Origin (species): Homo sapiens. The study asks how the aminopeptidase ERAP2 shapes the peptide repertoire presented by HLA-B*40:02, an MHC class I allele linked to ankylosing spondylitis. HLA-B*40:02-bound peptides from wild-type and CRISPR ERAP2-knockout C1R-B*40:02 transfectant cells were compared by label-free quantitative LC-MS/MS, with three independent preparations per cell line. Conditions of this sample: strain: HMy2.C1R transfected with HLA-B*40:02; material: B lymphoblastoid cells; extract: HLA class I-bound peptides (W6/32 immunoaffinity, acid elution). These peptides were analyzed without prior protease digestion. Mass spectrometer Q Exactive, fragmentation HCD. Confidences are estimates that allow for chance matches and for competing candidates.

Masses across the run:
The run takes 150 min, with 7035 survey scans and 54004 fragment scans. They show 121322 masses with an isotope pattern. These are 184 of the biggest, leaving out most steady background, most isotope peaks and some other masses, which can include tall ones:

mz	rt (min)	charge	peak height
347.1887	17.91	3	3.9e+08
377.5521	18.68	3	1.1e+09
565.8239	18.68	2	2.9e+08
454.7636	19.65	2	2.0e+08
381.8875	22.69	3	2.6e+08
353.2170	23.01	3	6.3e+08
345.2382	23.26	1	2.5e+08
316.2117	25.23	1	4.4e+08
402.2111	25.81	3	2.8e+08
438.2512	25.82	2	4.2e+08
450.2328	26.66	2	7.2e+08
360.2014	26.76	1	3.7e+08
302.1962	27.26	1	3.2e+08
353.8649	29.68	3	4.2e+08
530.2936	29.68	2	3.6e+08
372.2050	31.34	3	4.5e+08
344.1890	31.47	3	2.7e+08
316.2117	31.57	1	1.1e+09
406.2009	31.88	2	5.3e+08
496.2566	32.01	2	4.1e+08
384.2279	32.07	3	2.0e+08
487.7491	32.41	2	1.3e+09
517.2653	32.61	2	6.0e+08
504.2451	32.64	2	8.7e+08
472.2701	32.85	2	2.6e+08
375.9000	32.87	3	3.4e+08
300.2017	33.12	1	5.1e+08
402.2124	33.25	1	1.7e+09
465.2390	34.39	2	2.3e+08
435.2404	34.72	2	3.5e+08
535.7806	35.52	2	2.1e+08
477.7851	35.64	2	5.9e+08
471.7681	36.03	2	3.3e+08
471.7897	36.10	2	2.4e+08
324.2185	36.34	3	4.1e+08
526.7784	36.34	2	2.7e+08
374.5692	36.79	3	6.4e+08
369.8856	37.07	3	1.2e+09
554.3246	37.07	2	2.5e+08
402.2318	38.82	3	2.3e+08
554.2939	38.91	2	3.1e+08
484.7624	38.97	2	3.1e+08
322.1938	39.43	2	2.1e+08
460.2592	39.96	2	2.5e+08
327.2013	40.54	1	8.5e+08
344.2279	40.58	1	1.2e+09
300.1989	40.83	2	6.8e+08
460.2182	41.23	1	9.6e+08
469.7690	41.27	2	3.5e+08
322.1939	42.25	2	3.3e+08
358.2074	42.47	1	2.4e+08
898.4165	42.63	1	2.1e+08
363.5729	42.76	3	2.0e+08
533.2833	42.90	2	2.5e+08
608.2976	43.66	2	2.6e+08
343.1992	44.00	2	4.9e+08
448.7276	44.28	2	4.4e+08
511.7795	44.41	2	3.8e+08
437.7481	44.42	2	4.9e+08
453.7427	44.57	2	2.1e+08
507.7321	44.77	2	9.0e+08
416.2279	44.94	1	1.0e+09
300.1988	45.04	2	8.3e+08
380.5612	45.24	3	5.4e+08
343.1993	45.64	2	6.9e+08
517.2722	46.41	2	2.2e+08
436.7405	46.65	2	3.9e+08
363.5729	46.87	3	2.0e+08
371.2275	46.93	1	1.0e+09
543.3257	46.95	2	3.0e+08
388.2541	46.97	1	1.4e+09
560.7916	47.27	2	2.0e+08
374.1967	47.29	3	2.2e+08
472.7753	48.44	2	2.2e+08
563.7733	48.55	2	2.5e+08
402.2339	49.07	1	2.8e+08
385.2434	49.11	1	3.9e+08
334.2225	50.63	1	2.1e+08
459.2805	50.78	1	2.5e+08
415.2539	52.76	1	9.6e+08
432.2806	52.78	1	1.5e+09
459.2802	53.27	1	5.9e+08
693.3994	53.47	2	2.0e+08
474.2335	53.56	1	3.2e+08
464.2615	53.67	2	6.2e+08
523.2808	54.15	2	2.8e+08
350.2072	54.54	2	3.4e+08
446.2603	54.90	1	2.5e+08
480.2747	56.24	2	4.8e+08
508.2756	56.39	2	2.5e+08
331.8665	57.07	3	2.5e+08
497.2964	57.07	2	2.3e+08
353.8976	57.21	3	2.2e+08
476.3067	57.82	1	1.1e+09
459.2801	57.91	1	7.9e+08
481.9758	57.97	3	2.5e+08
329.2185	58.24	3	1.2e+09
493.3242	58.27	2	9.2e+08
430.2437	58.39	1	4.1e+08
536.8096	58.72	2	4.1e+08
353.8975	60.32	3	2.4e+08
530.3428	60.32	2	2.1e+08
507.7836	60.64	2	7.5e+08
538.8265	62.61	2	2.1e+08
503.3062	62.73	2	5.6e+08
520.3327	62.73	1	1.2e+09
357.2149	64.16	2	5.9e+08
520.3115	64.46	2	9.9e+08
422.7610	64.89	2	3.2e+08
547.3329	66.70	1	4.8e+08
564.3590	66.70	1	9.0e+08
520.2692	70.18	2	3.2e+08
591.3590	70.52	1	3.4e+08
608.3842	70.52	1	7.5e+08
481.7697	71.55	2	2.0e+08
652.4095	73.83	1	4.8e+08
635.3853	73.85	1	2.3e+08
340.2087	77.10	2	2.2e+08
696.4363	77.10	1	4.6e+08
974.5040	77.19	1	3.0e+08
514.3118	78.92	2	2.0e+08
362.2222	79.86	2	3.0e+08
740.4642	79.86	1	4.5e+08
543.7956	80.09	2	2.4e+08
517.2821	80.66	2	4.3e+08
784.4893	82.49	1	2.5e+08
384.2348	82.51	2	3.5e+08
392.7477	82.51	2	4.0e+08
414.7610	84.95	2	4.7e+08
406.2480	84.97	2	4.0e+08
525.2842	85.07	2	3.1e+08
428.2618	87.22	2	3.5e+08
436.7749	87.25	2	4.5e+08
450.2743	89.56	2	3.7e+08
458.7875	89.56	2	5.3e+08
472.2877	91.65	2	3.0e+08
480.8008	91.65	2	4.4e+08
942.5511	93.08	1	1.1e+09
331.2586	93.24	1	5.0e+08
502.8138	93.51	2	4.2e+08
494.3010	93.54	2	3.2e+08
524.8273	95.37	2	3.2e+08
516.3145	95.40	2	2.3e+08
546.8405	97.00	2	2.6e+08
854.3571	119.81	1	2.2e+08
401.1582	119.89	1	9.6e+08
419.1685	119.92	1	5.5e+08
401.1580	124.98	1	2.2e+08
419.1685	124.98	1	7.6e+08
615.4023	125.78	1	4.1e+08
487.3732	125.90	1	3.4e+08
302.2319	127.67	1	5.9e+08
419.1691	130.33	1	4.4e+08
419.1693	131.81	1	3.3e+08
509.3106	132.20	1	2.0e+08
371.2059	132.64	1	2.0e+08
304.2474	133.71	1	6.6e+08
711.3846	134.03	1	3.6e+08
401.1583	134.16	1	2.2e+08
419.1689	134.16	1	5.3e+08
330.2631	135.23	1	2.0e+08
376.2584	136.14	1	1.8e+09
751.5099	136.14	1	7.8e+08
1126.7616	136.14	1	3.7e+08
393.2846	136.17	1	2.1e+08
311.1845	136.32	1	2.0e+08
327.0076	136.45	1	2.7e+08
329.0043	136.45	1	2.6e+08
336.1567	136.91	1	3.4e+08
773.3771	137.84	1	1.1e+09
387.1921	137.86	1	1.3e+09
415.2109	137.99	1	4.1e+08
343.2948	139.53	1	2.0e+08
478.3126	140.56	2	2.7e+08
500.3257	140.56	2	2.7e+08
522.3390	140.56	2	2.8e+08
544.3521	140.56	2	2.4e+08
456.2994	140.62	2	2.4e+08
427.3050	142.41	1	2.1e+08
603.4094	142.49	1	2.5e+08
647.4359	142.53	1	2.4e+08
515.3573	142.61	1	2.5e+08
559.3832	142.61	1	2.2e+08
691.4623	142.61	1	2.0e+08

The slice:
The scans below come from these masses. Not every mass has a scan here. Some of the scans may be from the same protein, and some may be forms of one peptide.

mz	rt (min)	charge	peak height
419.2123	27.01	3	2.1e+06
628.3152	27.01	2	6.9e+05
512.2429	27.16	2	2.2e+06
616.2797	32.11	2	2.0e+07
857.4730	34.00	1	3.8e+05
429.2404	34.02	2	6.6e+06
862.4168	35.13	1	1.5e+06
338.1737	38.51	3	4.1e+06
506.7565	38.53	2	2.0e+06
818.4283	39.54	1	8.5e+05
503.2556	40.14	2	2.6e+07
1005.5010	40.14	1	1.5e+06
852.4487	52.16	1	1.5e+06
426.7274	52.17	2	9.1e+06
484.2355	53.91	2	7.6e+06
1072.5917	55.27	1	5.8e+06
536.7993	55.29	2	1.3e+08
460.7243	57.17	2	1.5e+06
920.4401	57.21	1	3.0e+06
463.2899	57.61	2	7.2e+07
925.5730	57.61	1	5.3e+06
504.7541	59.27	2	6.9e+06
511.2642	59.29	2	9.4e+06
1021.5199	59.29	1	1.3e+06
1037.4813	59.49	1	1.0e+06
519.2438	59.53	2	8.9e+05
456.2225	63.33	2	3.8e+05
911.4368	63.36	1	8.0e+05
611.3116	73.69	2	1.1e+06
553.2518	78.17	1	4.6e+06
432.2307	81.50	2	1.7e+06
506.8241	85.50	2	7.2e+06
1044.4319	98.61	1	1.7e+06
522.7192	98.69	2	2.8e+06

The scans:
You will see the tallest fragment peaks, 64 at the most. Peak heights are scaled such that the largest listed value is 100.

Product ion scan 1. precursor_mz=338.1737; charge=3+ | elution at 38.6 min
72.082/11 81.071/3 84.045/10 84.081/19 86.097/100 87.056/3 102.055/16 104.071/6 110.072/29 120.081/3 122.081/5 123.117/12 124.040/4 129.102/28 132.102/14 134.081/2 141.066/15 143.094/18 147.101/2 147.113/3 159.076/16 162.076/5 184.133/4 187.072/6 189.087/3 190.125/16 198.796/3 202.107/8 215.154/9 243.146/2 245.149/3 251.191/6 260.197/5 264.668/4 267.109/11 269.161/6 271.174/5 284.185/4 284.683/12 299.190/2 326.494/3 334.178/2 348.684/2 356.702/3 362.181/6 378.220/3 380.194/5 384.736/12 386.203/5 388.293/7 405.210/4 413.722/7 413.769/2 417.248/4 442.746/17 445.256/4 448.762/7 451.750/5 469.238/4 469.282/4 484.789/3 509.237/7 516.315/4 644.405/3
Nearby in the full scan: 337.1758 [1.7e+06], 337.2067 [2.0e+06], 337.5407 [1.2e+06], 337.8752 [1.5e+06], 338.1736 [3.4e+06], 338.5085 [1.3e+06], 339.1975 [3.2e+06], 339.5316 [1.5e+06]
Proposed peptide: GENDKSLHL [99%]
Peaks accounted for: 86.097 (imm(L/I)), 110.072 (imm(H)), 84.081 (imm(K-NH3)), 159.076 (a2), 102.055 (imm(E)), 132.102 (y1), 84.045 (imm(E-H2O)), 413.722 (y7++), 187.072 (b2), 269.161 (y2), 469.238 (y8-H2O++), 469.282 (y4), 405.210 (y7-NH3++), 356.702 (y6++), 87.056 (imm(N)), 299.190 (y5++)

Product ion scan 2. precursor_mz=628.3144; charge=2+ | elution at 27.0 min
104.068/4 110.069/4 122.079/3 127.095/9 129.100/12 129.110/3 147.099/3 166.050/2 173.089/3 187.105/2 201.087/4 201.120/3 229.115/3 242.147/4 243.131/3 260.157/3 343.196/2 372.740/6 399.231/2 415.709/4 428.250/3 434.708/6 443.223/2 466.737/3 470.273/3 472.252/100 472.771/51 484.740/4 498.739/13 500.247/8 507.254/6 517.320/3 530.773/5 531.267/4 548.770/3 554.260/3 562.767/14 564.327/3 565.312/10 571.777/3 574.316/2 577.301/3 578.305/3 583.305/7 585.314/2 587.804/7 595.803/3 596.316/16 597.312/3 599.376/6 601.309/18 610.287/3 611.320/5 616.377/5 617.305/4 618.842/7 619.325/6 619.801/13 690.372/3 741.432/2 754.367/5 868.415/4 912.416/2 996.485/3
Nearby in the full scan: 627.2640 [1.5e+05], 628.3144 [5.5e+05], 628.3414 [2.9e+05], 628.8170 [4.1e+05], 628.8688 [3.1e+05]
Proposed peptide: REIAM[Oxidation]HNQQL [99%]
Peaks accounted for: 596.316 (prec-CH4SO++), 562.767 (b9++), 619.801 (prec-NH3++), 498.739 (b8++), 434.708 (b7++), 754.367 (b6), 110.069 (imm(H)), 617.305 (b5), 868.415 (b7), 260.157 (y2), 243.131 (y2-NH3), 554.260 (b9-NH3++), 690.372 (b6-CH4SO), 996.485 (b8), 470.273 (b4), 399.231 (b3)

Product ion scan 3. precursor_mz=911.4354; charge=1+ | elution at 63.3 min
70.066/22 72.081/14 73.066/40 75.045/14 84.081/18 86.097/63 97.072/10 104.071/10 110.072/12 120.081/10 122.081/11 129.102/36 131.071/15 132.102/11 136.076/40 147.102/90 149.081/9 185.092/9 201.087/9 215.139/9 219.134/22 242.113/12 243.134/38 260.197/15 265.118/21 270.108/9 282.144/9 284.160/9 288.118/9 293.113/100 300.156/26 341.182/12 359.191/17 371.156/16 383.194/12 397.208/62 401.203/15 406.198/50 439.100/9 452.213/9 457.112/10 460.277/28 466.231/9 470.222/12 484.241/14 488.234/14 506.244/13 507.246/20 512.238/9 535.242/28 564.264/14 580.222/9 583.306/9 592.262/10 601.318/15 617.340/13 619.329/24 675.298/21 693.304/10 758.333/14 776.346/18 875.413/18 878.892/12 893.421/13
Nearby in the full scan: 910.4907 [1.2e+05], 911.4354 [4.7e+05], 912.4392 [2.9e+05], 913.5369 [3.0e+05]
Proposed peptide: YELEGTTV [99%]
Peaks accounted for: 293.113 (b2), 86.097 (imm(L/I)), 406.198 (b3), 136.076 (imm(Y)), 535.242 (b4), 300.156 (internal LEG), 619.329 (y6), 219.134 (y2), 265.118 (a2), 675.298 (b6-H2O), 507.246 (a4), 776.346 (b7-H2O), 359.191 (y4-H2O), 401.203 (internal LEGT), 601.318 (y6-H2O), 72.081 (imm(V)), 488.234 (y5-H2O), 564.264 (a5), 893.421 (prec-H2O), 506.244 (y5), 693.304 (b6), 592.262 (b5), 270.108 (internal EGT-H2O), 282.144 (internal LEG-H2O), 288.118 (internal EGT)

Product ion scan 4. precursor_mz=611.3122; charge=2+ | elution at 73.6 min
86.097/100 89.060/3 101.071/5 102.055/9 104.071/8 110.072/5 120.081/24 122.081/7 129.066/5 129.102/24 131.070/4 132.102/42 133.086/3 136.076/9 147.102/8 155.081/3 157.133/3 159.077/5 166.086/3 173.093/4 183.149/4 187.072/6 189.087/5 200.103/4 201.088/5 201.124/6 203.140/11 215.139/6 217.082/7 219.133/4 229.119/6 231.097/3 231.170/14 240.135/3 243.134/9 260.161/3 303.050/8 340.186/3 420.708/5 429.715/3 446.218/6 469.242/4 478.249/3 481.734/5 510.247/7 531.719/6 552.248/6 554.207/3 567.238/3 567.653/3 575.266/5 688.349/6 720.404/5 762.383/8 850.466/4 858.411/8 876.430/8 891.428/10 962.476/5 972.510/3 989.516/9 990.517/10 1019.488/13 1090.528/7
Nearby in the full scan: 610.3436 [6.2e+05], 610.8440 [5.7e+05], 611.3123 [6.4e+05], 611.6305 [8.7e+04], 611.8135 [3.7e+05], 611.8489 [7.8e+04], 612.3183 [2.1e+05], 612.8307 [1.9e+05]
Proposed peptide: KEM[Oxidation]FPIEAGAI [99%]
Peaks accounted for: 86.097 (imm(L/I)), 132.102 (y1), 120.081 (imm(F)), 1019.488 (b9), 203.140 (y2), 891.428 (b7), 102.055 (imm(E)), 243.134 (internal IE), 762.383 (b6), 510.247 (b9++), 1090.528 (b10), 552.248 (b4), 215.139 (internal IE-CO), 446.218 (b7++), 101.071 (internal AG-CO), 129.066 (internal AG), 201.088 (internal EA), 962.476 (b8), 481.734 (b8++), 200.103 (internal AGA), 173.093 (internal EA-CO), 240.135 (b2-H2O), 340.186 (internal PIE), 260.161 (y3)

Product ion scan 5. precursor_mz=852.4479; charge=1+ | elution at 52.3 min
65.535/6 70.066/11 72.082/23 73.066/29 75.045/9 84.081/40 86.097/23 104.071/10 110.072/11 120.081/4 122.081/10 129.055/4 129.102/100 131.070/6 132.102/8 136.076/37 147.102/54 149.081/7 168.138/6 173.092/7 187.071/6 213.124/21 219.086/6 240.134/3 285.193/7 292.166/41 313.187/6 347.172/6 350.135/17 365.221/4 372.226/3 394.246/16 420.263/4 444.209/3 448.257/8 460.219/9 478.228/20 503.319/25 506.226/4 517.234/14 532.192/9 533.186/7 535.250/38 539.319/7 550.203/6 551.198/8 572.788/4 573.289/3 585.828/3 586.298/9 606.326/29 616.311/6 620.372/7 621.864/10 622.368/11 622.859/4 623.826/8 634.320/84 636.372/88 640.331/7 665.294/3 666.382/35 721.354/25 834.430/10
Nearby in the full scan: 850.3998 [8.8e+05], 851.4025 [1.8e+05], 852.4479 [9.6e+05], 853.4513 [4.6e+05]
Proposed peptide: ADYKGVSL [99%]
Peaks accounted for: 634.320 (b6), 84.081 (imm(K-NH3)), 535.250 (b5), 136.076 (imm(Y)), 666.382 (y6), 606.326 (a6), 721.354 (b7), 503.319 (y5), 86.097 (imm(L/I)), 72.082 (imm(V)), 478.228 (b4), 350.135 (b3), 834.430 (prec-H2O), 460.219 (b4-H2O), 448.257 (internal YKGV), 132.102 (y1), 285.193 (internal KGV), 187.071 (b2), 616.311 (b6-H2O), 372.226 (internal KGVS)

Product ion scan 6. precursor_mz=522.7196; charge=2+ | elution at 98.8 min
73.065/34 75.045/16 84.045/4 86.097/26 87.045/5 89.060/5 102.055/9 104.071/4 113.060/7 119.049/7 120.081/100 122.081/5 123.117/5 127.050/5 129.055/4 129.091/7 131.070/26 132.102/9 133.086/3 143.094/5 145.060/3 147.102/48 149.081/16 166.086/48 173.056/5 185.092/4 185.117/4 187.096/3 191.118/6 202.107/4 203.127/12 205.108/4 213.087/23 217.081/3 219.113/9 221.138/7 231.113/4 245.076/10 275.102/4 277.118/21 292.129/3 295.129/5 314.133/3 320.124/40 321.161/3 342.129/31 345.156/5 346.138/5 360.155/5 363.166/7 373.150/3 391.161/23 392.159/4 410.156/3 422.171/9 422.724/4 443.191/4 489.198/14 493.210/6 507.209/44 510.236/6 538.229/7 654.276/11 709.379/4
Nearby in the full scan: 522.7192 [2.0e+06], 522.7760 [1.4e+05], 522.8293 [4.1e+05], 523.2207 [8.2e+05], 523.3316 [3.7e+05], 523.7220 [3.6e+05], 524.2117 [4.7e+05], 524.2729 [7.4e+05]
Proposed peptide: GDFAFPDEF [99%]
Peaks accounted for: 120.081 (imm(F)), 166.086 (y1), 507.209 (y4), 320.124 (b3), 342.129 (internal PDE), 391.161 (b4), 213.087 (internal PD), 277.118 (y2-H2O), 489.198 (y4-H2O), 654.276 (y5), 245.076 (internal DE), 219.113 (internal FA), 102.055 (imm(E)), 538.229 (b5), 363.166 (a4), 510.236 (a5), 191.118 (internal FA-CO), 295.129 (y2), 173.056 (b2), 360.155 (internal FPD), 185.092 (internal PD-CO), 84.045 (imm(E-H2O)), 217.081 (internal DE-CO), 410.156 (y3), 145.060 (a2), 373.150 (b4-H2O), 292.129 (a3)

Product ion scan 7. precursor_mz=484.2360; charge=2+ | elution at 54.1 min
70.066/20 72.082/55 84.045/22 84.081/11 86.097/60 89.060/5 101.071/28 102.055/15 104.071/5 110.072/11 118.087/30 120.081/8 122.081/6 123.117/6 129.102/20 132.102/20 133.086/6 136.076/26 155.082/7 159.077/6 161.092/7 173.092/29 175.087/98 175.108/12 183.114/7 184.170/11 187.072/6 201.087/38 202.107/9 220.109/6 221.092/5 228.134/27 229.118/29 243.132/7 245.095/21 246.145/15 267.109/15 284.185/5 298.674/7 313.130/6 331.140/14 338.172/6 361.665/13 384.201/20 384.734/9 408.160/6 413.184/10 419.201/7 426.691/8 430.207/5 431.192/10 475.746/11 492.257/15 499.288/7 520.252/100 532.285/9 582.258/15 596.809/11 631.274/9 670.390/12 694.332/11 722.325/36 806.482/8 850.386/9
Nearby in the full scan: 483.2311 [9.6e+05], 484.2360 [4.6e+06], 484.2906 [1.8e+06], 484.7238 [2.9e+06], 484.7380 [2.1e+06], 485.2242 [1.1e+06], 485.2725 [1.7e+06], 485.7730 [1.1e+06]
Proposed peptide: not identified

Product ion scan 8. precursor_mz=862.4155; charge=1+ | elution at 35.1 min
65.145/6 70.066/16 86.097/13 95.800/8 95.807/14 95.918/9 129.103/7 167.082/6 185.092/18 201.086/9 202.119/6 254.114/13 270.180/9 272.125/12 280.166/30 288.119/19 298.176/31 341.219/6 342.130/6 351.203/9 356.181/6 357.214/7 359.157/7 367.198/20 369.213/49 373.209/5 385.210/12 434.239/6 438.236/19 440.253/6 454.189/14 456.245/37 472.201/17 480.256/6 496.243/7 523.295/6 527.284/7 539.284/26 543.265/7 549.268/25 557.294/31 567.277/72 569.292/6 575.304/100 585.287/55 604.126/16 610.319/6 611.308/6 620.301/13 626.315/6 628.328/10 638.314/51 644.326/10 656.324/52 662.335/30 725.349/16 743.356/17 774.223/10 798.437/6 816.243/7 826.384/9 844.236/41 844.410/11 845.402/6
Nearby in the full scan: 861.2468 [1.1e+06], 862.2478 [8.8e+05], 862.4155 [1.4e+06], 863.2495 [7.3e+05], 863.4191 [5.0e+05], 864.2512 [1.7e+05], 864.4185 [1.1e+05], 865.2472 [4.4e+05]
Proposed peptide: AESPSIAST [99%]
Peaks accounted for: 575.304 (y6), 567.277 (b6-H2O), 585.287 (b6), 656.324 (b7), 638.314 (b7-H2O), 369.213 (internal PSIA), 456.245 (internal PSIAS), 557.294 (y6-H2O), 298.176 (internal PSI), 662.335 (y7), 280.166 (internal PSI-H2O), 288.119 (b3), 185.092 (internal SP), 472.201 (b5), 743.356 (b8), 725.349 (b8-H2O), 70.066 (imm(P)), 454.189 (b5-H2O), 254.114 (internal SPS-H2O), 86.097 (imm(L/I)), 272.125 (internal SPS), 385.210 (internal SPSI), 844.410 (prec-H2O), 628.328 (a7), 644.326 (y7-H2O), 201.086 (b2), 167.082 (internal SP-H2O), 373.209 (y4-H2O)

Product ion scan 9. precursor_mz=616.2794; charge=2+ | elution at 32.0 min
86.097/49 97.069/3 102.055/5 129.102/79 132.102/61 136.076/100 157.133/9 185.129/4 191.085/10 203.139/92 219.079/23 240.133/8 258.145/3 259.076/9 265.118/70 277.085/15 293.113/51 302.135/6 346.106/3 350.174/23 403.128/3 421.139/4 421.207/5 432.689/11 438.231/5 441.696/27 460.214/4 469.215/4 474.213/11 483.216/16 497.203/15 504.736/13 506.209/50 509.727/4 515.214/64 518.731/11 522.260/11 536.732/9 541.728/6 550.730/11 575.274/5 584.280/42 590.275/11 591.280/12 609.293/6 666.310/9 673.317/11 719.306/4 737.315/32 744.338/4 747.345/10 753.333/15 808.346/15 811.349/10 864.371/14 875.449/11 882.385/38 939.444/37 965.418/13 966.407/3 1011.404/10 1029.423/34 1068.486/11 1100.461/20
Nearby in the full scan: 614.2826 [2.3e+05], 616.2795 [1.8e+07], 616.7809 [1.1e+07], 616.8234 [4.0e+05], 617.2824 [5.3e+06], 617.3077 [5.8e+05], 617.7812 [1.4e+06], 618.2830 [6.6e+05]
Proposed peptide: YEKTSGSEM[Oxidation]AL [99%]
Peaks accounted for: 136.076 (imm(Y)), 203.139 (y2), 265.118 (a2), 515.214 (b9++), 132.102 (y1), 293.113 (b2), 506.209 (b9-H2O++), 86.097 (imm(L/I)), 584.280 (prec-CH4SO++), 882.385 (b8), 939.444 (y9), 1029.423 (b9), 441.696 (b8++), 219.079 (internal M[Oxidation]A), 350.174 (y3), 1100.461 (b10), 753.333 (b7), 277.085 (internal EM[Oxidation]), 864.371 (b8-H2O), 965.418 (b9-CH4SO), 591.280 (b5-H2O), 550.730 (b10++), 1068.486 (y10), 432.689 (b8-H2O++), 522.260 (b4), 875.449 (y9-CH4SO), 1011.404 (b9-H2O), 191.085 (internal M[Oxidation]A-CO), 811.349 (y8), 259.076 (internal EM[Oxidation]-H2O), 666.310 (b6), 240.133 (internal EK-H2O), 541.728 (b10-H2O++), 609.293 (b5), 421.207 (b3), 102.055 (imm(E)), 421.139 (internal GSEM[Oxidation]), 185.129 (y2-H2O), 258.145 (internal EK)

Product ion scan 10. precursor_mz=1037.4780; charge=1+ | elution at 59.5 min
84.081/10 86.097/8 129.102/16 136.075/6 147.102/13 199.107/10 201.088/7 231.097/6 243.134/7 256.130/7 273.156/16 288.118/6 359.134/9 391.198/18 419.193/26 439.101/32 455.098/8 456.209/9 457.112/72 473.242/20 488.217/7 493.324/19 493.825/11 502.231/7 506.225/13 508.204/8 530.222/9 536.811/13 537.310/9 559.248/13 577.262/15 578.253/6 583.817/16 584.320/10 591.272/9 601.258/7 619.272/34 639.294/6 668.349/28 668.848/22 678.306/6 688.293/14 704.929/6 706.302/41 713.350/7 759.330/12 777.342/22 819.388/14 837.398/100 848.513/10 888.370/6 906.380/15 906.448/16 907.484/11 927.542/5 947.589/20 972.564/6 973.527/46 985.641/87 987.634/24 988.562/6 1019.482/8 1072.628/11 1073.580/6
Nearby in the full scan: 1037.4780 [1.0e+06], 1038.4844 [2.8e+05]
Proposed peptide: AEPTGYSAEL [99%]
Peaks accounted for: 837.398 (y8), 706.302 (b7), 619.272 (b6), 419.193 (internal PTGY), 777.342 (b8), 577.262 (internal PTGYSA), 906.380 (b9), 688.293 (b7-H2O), 819.388 (y8-H2O), 506.225 (internal PTGYS), 759.330 (b8-H2O), 456.209 (b5), 86.097 (imm(L/I)), 256.130 (internal PTG), 201.088 (b2), 601.258 (b6-H2O), 243.134 (y2-H2O), 888.370 (b9-H2O), 678.306 (a7), 136.075 (imm(Y)), 639.294 (y6), 288.118 (internal SAE)

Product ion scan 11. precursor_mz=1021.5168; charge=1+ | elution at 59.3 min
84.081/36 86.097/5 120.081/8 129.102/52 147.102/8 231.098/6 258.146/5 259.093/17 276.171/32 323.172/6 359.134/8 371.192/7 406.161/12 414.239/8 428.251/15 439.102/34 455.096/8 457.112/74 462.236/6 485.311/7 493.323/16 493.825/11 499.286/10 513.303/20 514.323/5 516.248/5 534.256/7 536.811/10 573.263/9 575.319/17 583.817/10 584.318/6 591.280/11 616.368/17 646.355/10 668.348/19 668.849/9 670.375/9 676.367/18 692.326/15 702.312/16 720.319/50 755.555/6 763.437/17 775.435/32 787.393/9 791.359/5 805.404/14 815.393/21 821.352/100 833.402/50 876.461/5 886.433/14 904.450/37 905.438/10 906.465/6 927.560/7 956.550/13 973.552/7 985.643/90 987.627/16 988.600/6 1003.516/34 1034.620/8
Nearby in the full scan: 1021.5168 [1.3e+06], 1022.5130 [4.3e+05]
Proposed peptide: EEFKGEIAV [99%]
Peaks accounted for: 833.402 (b7), 720.319 (b6), 904.450 (b8), 84.081 (imm(K-NH3)), 1003.516 (prec-H2O), 815.393 (b7-H2O), 616.368 (y6), 763.437 (y7), 259.093 (b2), 702.312 (b6-H2O), 428.251 (internal KGEI), 692.326 (a6), 886.433 (b8-H2O), 406.161 (b3), 591.280 (b5), 573.263 (b5-H2O), 120.081 (imm(F)), 371.192 (internal GEIA), 534.256 (b4), 231.098 (a2), 462.236 (internal EFKG), 86.097 (imm(L/I)), 516.248 (b4-H2O)

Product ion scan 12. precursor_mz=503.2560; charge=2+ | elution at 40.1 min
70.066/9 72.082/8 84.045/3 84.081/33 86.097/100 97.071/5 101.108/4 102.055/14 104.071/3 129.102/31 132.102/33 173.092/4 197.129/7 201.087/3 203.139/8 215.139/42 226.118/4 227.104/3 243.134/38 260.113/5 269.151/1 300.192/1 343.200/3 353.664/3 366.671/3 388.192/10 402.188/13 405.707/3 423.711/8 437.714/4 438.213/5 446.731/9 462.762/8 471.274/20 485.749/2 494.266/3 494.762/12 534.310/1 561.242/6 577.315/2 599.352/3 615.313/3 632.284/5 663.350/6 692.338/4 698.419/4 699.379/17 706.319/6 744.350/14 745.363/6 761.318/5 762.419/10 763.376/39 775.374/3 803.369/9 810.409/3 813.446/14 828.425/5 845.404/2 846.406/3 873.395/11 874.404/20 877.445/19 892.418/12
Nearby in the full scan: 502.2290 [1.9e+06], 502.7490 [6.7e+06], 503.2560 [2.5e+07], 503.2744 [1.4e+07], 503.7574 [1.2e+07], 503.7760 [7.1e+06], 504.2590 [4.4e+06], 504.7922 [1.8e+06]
Proposed peptide: LEADRM[Oxidation]AAL [99%]
Peaks accounted for: 86.097 (imm(L/I)), 215.139 (a2), 763.376 (y7), 243.134 (b2), 132.102 (y1), 874.404 (b8), 699.379 (y7-CH4SO), 102.055 (imm(E)), 402.188 (b7++), 892.418 (y8), 803.369 (b7), 203.139 (y2), 745.363 (y7-H2O), 828.425 (y8-CH4SO), 692.338 (y6), 173.092 (internal EA-CO), 84.045 (imm(E-H2O)), 810.409 (b8-CH4SO), 201.087 (internal EA), 366.671 (b6++), 775.374 (a7), 577.315 (y5)

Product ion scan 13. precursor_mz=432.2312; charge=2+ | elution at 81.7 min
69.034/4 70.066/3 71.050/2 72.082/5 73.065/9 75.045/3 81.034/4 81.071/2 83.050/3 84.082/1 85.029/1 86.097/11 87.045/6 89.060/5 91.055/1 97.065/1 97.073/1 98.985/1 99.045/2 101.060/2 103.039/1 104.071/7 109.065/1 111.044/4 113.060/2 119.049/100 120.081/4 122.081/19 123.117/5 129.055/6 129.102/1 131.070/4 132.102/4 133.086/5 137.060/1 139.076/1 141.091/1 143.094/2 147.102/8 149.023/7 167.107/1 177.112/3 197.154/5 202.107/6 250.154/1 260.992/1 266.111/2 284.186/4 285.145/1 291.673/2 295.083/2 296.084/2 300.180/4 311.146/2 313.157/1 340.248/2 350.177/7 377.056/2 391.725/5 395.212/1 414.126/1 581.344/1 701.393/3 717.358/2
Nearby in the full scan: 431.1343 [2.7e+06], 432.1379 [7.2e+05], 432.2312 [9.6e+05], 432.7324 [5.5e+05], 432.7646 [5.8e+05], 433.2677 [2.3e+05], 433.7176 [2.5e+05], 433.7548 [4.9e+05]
Proposed peptide: unidentified

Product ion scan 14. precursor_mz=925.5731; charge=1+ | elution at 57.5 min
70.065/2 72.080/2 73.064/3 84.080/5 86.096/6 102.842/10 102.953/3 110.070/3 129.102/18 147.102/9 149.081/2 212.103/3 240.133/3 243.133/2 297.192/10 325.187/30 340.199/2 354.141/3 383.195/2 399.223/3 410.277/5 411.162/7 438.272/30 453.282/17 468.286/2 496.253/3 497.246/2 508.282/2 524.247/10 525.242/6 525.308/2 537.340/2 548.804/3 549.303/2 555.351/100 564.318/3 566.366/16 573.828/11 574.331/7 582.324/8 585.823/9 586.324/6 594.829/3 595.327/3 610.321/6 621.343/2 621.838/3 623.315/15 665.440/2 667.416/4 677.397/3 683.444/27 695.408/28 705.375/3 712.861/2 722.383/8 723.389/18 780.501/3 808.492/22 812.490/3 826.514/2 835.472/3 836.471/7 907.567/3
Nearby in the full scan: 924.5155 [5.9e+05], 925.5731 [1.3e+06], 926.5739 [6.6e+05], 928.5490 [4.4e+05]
Proposed peptide: IEKPGGIIV [99%]
Peaks accounted for: 555.351 (y6), 438.272 (internal PGGII), 325.187 (internal PGGI), 695.408 (b7), 683.444 (y7), 808.492 (b8), 582.324 (b6), 86.096 (imm(L/I)), 84.080 (imm(K-NH3)), 667.416 (a7), 677.397 (b7-H2O), 212.103 (internal PGG), 780.501 (a8), 812.490 (y8), 564.318 (b6-H2O), 907.567 (prec-H2O), 243.133 (b2), 72.080 (imm(V)), 340.199 (internal KPGG), 70.065 (imm(P)), 468.286 (b4), 525.308 (b5), 508.282 (b5-NH3)

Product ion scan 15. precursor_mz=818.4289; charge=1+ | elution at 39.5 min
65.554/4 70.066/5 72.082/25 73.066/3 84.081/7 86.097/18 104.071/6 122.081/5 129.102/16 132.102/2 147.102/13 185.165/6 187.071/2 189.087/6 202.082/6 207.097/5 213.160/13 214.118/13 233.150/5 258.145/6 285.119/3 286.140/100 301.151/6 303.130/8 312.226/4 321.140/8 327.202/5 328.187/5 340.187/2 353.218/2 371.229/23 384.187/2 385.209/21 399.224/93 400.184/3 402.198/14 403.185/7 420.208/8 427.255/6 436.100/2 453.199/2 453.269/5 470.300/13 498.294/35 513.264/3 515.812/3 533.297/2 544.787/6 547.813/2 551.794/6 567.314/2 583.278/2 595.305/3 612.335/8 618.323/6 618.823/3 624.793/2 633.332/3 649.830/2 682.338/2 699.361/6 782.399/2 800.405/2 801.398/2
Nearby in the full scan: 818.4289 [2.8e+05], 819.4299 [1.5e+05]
Proposed peptide: ADVIVNST [99%]
Peaks accounted for: 286.140 (b3), 399.224 (b4), 498.294 (b5), 72.082 (imm(V)), 371.229 (a4), 86.097 (imm(L/I)), 402.198 (y4-H2O), 213.160 (internal VI), 214.118 (internal VN), 470.300 (a5), 321.140 (y3), 420.208 (y4), 303.130 (y3-H2O), 612.335 (b6), 403.185 (y4-NH3), 301.151 (internal VNS), 189.087 (y2-H2O), 699.361 (b7), 427.255 (internal DVIV), 202.082 (internal NS), 185.165 (internal VI-CO), 258.145 (a3), 328.187 (internal DVI), 327.202 (internal IVN), 207.097 (y2), 312.226 (internal VIV), 595.305 (b6-NH3), 682.338 (b7-NH3), 187.071 (b2), 801.398 (prec-NH3), 533.297 (y5)

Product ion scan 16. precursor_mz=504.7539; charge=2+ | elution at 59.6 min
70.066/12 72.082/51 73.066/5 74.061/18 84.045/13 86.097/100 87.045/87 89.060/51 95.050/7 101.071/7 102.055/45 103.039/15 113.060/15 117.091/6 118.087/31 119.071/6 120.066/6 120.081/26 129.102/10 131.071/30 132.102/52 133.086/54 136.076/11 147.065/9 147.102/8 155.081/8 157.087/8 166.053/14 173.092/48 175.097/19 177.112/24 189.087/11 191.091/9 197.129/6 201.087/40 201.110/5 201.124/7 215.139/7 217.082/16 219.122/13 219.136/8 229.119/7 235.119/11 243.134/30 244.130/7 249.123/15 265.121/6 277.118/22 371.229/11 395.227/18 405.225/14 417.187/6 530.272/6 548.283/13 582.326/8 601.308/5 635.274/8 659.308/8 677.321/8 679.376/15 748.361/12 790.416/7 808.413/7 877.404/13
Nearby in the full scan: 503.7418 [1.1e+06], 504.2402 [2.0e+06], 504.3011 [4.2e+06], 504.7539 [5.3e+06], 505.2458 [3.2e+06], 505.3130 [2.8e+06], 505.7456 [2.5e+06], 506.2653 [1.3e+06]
Proposed peptide: AEEPHALEL [99%]
Peaks accounted for: 86.097 (imm(L/I)), 132.102 (y1), 173.092 (a2), 102.055 (imm(E)), 201.087 (b2), 243.134 (y2-H2O), 679.376 (y6), 548.283 (internal PHALE), 877.404 (b8), 84.045 (imm(E-H2O)), 70.066 (imm(P)), 748.361 (b7), 635.274 (b6), 582.326 (y5), 790.416 (y7-H2O), 808.413 (y7)

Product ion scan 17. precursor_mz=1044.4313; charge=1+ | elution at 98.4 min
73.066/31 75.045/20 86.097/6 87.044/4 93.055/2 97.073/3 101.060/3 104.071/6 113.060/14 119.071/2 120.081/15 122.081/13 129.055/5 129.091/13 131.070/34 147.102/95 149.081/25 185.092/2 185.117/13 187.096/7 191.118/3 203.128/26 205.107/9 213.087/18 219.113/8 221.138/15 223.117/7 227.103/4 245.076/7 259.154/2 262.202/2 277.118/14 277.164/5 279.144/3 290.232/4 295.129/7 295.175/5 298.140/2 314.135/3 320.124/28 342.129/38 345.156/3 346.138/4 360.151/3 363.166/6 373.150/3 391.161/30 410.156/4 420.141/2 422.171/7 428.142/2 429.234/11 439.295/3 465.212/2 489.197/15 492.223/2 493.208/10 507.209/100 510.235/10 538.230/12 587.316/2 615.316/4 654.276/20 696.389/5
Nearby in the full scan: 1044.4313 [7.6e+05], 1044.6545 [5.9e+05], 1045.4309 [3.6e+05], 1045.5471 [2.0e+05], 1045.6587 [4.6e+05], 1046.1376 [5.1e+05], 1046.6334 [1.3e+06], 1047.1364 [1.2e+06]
Same neutral mass as scan 6, in a different charge state and at about the same time. The peaks in common include that scan's b3, b4, b5, y2, y3, y4 and y5.
Proposed peptide: GDFAFPDEF [99%]
Peaks accounted for: 507.209 (y4), 342.129 (internal PDE), 391.161 (b4), 320.124 (b3), 654.276 (y5), 489.197 (y4-H2O), 120.081 (imm(F)), 277.118 (y2-H2O), 538.230 (b5), 510.235 (a5), 295.129 (y2), 363.166 (a4), 410.156 (y3), 373.150 (b4-H2O)

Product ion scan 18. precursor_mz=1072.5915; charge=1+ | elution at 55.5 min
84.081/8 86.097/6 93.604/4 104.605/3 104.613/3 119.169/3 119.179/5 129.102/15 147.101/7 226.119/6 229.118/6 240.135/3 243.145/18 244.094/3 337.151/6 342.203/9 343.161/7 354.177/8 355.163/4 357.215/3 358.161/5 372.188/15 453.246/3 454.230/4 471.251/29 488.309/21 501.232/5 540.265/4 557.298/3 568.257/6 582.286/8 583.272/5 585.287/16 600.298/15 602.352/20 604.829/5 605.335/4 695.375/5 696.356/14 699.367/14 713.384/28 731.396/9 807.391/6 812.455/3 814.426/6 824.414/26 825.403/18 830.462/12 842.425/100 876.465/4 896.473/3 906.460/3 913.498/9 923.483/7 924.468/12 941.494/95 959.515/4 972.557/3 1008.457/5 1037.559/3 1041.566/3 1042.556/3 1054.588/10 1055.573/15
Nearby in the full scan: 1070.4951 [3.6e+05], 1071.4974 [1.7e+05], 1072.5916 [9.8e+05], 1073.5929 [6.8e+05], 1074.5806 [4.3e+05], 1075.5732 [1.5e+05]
Proposed peptide: IEVENKEVL [99%]
Peaks accounted for: 842.425 (b7), 941.494 (b8), 713.384 (b6), 824.414 (b7-H2O), 488.309 (y4), 602.352 (y5), 243.145 (internal NK), 825.403 (b7-NH3), 585.287 (b5), 1055.573 (prec-NH3), 372.188 (internal ENK), 696.356 (b6-NH3), 830.462 (y7), 924.468 (b8-NH3), 1054.588 (prec-H2O), 913.498 (a8), 731.396 (y6), 342.203 (b3), 84.081 (imm(K-NH3)), 354.177 (internal ENK-H2O), 343.161 (internal VEN), 923.483 (b8-H2O), 86.097 (imm(L/I)), 229.118 (internal EV), 814.426 (a7), 568.257 (b5-NH3), 695.375 (b6-H2O), 501.232 (internal ENKE), 358.161 (internal EVE), 557.298 (a5), 812.455 (y7-H2O), 244.094 (internal EN), 357.215 (internal KEV)

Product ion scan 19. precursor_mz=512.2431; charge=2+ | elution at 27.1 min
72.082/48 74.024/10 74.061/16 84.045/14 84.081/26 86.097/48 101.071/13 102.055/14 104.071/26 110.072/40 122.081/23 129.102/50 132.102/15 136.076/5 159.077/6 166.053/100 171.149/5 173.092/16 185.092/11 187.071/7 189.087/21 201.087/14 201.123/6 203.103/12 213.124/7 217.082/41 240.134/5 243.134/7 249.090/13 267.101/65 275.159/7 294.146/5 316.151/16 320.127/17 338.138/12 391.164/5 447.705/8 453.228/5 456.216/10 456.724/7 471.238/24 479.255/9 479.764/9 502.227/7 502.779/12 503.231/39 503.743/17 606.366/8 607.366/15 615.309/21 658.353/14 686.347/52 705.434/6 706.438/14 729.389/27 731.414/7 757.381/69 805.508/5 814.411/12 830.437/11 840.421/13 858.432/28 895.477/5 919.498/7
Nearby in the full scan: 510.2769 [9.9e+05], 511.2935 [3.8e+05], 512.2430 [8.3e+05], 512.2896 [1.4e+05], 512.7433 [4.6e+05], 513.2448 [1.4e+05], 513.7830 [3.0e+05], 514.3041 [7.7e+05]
Proposed peptide: RDTELAATM[Oxidation] [99%]
Peaks accounted for: 166.053 (y1), 757.381 (b7), 267.101 (y2), 686.347 (b6), 86.097 (imm(L/I)), 217.082 (internal DT), 858.432 (b8), 729.389 (a7), 189.087 (internal DT-CO), 615.309 (b5), 320.127 (y3-H2O), 173.092 (internal AT), 74.061 (imm(T)), 84.045 (imm(E-H2O)), 658.353 (a6), 102.055 (imm(E)), 840.421 (b8-H2O), 249.090 (y2-H2O), 203.103 (y2-CH4SO), 338.138 (y3), 830.437 (a8), 502.227 (b4), 243.134 (internal EL), 391.164 (y4-H2O)

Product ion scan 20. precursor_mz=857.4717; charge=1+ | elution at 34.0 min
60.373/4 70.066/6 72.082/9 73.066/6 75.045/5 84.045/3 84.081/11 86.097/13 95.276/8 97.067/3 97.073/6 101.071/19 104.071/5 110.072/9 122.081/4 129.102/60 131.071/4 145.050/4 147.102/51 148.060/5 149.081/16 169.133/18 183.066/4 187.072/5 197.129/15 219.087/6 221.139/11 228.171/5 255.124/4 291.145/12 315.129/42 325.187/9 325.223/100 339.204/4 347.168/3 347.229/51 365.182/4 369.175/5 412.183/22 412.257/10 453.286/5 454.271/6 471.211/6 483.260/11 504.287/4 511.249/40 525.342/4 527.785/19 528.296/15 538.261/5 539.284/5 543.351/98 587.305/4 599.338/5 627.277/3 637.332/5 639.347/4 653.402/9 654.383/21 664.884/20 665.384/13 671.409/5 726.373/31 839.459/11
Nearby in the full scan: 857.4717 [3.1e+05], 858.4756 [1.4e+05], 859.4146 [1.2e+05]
Proposed peptide: GEQPVKSL [99%]
Peaks accounted for: 325.223 (internal PVK), 543.351 (y5), 347.229 (y3), 315.129 (b3), 511.249 (b5), 726.373 (b7), 412.183 (b4), 654.383 (y6-NH3), 101.071 (imm(Q)), 169.133 (internal PV-CO), 197.129 (internal PV), 86.097 (imm(L/I)), 839.459 (prec-H2O), 483.260 (a5), 84.081 (imm(K-NH3)), 412.257 (internal PVKS), 72.082 (imm(V)), 653.402 (y6-H2O), 325.187 (internal QPV), 70.066 (imm(P)), 228.171 (internal VK), 671.409 (y6), 187.072 (b2), 639.347 (b6), 525.342 (y5-H2O), 84.045 (imm(E-H2O))

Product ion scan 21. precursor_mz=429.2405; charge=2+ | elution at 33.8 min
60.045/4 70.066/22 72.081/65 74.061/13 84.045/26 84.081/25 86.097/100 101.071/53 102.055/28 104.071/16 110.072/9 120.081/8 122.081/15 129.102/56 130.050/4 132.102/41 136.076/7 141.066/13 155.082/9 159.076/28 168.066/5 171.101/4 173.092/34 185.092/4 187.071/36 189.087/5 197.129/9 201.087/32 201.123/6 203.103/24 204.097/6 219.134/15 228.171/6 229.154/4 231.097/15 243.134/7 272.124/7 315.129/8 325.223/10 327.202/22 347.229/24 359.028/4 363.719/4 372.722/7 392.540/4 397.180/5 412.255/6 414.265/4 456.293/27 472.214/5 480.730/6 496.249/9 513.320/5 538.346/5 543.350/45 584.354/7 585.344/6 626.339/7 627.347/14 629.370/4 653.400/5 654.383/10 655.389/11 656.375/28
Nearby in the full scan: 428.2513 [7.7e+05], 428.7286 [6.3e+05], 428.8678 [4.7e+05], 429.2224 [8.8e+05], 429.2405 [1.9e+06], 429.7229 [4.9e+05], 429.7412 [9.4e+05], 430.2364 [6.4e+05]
The same neutral mass as scan 20, in a different charge state and at about the same time. The peaks in common include scan 20's b2, b3, y3 and y5.
Proposed peptide: GEQPVKSL [98%]
Peaks accounted for: 86.097 (imm(L/I)), 72.081 (imm(V)), 101.071 (imm(Q)), 543.350 (y5), 132.102 (y1), 187.071 (b2), 159.076 (a2), 102.055 (imm(E)), 84.045 (imm(E-H2O)), 84.081 (imm(K-NH3)), 347.229 (y3), 327.202 (y6-H2O++), 70.066 (imm(P)), 219.134 (y2), 654.383 (y6-NH3), 325.223 (internal PVK), 197.129 (internal PV), 315.129 (b3), 201.123 (y2-H2O), 228.171 (internal VK), 412.255 (internal PVKS), 653.400 (y6-H2O), 60.045 (imm(S))

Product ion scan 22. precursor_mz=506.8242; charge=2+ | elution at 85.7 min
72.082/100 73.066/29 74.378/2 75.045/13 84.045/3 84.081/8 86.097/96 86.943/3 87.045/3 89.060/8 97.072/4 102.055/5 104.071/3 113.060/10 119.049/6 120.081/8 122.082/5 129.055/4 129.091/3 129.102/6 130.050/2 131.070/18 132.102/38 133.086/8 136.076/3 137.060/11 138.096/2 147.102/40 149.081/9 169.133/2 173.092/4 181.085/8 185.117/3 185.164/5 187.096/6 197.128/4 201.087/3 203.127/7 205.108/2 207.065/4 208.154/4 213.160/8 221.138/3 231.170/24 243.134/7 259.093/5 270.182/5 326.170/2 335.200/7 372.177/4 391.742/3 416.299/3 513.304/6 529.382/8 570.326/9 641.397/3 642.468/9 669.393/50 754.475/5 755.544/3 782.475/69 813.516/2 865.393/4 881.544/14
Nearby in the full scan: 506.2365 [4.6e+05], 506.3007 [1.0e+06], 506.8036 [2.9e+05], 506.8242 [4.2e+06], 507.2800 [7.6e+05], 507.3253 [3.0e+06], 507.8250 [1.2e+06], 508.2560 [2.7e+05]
Proposed peptide: KEAAIGVLVL [98%]
Peaks accounted for: 72.082 (imm(V)), 86.097 (imm(L/I)), 782.475 (b8), 669.393 (b7), 132.102 (y1), 231.170 (y2), 881.544 (b9), 570.326 (b6), 213.160 (y2-H2O), 84.081 (imm(K-NH3)), 335.200 (b7++), 513.304 (b5), 102.055 (imm(E)), 270.182 (internal IGV), 173.092 (internal EA-CO), 84.045 (imm(E-H2O)), 391.742 (b8++), 201.087 (internal EA), 641.397 (a7)

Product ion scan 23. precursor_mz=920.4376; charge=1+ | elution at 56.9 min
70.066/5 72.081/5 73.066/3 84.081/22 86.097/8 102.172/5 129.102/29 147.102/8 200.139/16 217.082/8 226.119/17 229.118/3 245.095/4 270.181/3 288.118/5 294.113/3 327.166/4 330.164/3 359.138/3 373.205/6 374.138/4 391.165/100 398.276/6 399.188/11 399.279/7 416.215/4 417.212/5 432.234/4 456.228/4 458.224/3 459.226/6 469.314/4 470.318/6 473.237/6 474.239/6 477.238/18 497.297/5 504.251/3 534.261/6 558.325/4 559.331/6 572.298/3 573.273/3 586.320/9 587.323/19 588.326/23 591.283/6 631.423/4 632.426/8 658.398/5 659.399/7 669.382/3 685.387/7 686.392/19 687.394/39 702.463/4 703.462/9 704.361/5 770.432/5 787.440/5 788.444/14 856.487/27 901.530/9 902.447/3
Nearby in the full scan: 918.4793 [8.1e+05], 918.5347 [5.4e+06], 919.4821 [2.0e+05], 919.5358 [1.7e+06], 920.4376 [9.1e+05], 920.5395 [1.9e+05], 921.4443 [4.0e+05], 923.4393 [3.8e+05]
Proposed peptide: TDLGGFDPV [90%]; alternatively TDLSIPQM[Oxidation] [5%]
Another sequence also explains some of the peaks.
Fragments explained for the first candidate: 477.238 (y4), 86.097 (imm(L/I)), 217.082 (b2), 591.283 (b6), 459.226 (y4-H2O), 534.261 (y5), 704.361 (y7), 72.081 (imm(V)), 70.066 (imm(P)), 330.164 (b3), 573.273 (b6-H2O)

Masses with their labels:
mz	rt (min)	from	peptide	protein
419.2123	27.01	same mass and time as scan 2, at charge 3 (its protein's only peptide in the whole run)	REIAM[Oxidation]HNQQL	PRDM13 (rests on one peptide)
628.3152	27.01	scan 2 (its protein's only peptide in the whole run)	REIAM[Oxidation]HNQQL	PRDM13 (rests on one peptide)
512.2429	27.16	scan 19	RDTELAATM[Oxidation]	GIPC1
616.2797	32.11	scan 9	YEKTSGSEM[Oxidation]AL	NCF1B (or a close relative)
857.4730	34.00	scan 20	GEQPVKSL	PFAS
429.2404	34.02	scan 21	GEQPVKSL	PFAS
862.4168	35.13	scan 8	AESPSIAST	PKP4
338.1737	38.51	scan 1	GENDKSLHL	NFE2L2
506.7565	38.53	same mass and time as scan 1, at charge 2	GENDKSLHL	NFE2L2
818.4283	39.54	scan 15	ADVIVNST	PARP14
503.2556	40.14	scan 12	LEADRM[Oxidation]AAL	EZR
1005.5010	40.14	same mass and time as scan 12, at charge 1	LEADRM[Oxidation]AAL	EZR
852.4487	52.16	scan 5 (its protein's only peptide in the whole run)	ADYKGVSL	TTPAL (rests on one peptide)
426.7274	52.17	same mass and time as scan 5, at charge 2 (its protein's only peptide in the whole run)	ADYKGVSL	TTPAL (rests on one peptide)
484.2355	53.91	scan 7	unassigned	-
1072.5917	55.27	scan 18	IEVENKEVL	PARP14
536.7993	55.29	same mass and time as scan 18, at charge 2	IEVENKEVL	PARP14
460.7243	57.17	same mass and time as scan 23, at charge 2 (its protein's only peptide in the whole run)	TDLGGFDPV	TSPAN5 (rests on one peptide)
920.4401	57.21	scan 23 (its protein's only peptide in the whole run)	TDLGGFDPV	TSPAN5 (rests on one peptide)
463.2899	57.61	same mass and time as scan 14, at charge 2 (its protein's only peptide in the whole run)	IEKPGGIIV	CRLF3 (rests on one peptide)
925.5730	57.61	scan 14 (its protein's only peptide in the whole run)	IEKPGGIIV	CRLF3 (rests on one peptide)
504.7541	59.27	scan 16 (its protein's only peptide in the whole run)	AEEPHALEL	SFI1 (rests on one peptide)
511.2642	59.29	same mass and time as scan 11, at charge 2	EEFKGEIAV	HSDL2
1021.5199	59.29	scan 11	EEFKGEIAV	HSDL2
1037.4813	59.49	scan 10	AEPTGYSAEL	EZR
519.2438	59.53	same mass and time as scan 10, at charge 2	AEPTGYSAEL	EZR
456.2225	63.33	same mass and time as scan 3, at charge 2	YELEGTTV	PARP14
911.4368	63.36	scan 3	YELEGTTV	PARP14
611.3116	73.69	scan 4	KEM[Oxidation]FPIEAGAI	NCF1B (or a close relative)
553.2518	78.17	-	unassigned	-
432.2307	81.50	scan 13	unassigned	-
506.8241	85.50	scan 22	KEAAIGVLVL	MANEAL
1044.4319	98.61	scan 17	GDFAFPDEF	GIPC1 (or a close relative)
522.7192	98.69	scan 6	GDFAFPDEF	GIPC1 (or a close relative)

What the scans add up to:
- Scans 3, 15 and 18: 3 peptides of Protein mono-ADP-ribosyltransferase PARP14 (PARP14, Q460N5). These scans cover residues 568-575, 601-609 and 1241-1248 of its 1801 residues.
- Scans 4 and 9: 2 peptides of Putative neutrophil cytosol factor 1B (NCF1B, A6NI72). These scans cover residues 56-66 and 168-178 of its 391 residues. Each could also come from a close relative.
- Scans 6, 17 and 19: 2 peptides of PDZ domain-containing protein GIPC1 (GIPC1, O14908). These scans cover residues 279-287 and 309-317 of its 333 residues. 1 of the peptides could also come from a close relative.
- Scans 10 and 12: 2 peptides of Ezrin (EZR, P15311). These scans cover residues 389-397 and 494-503 of its 586 residues.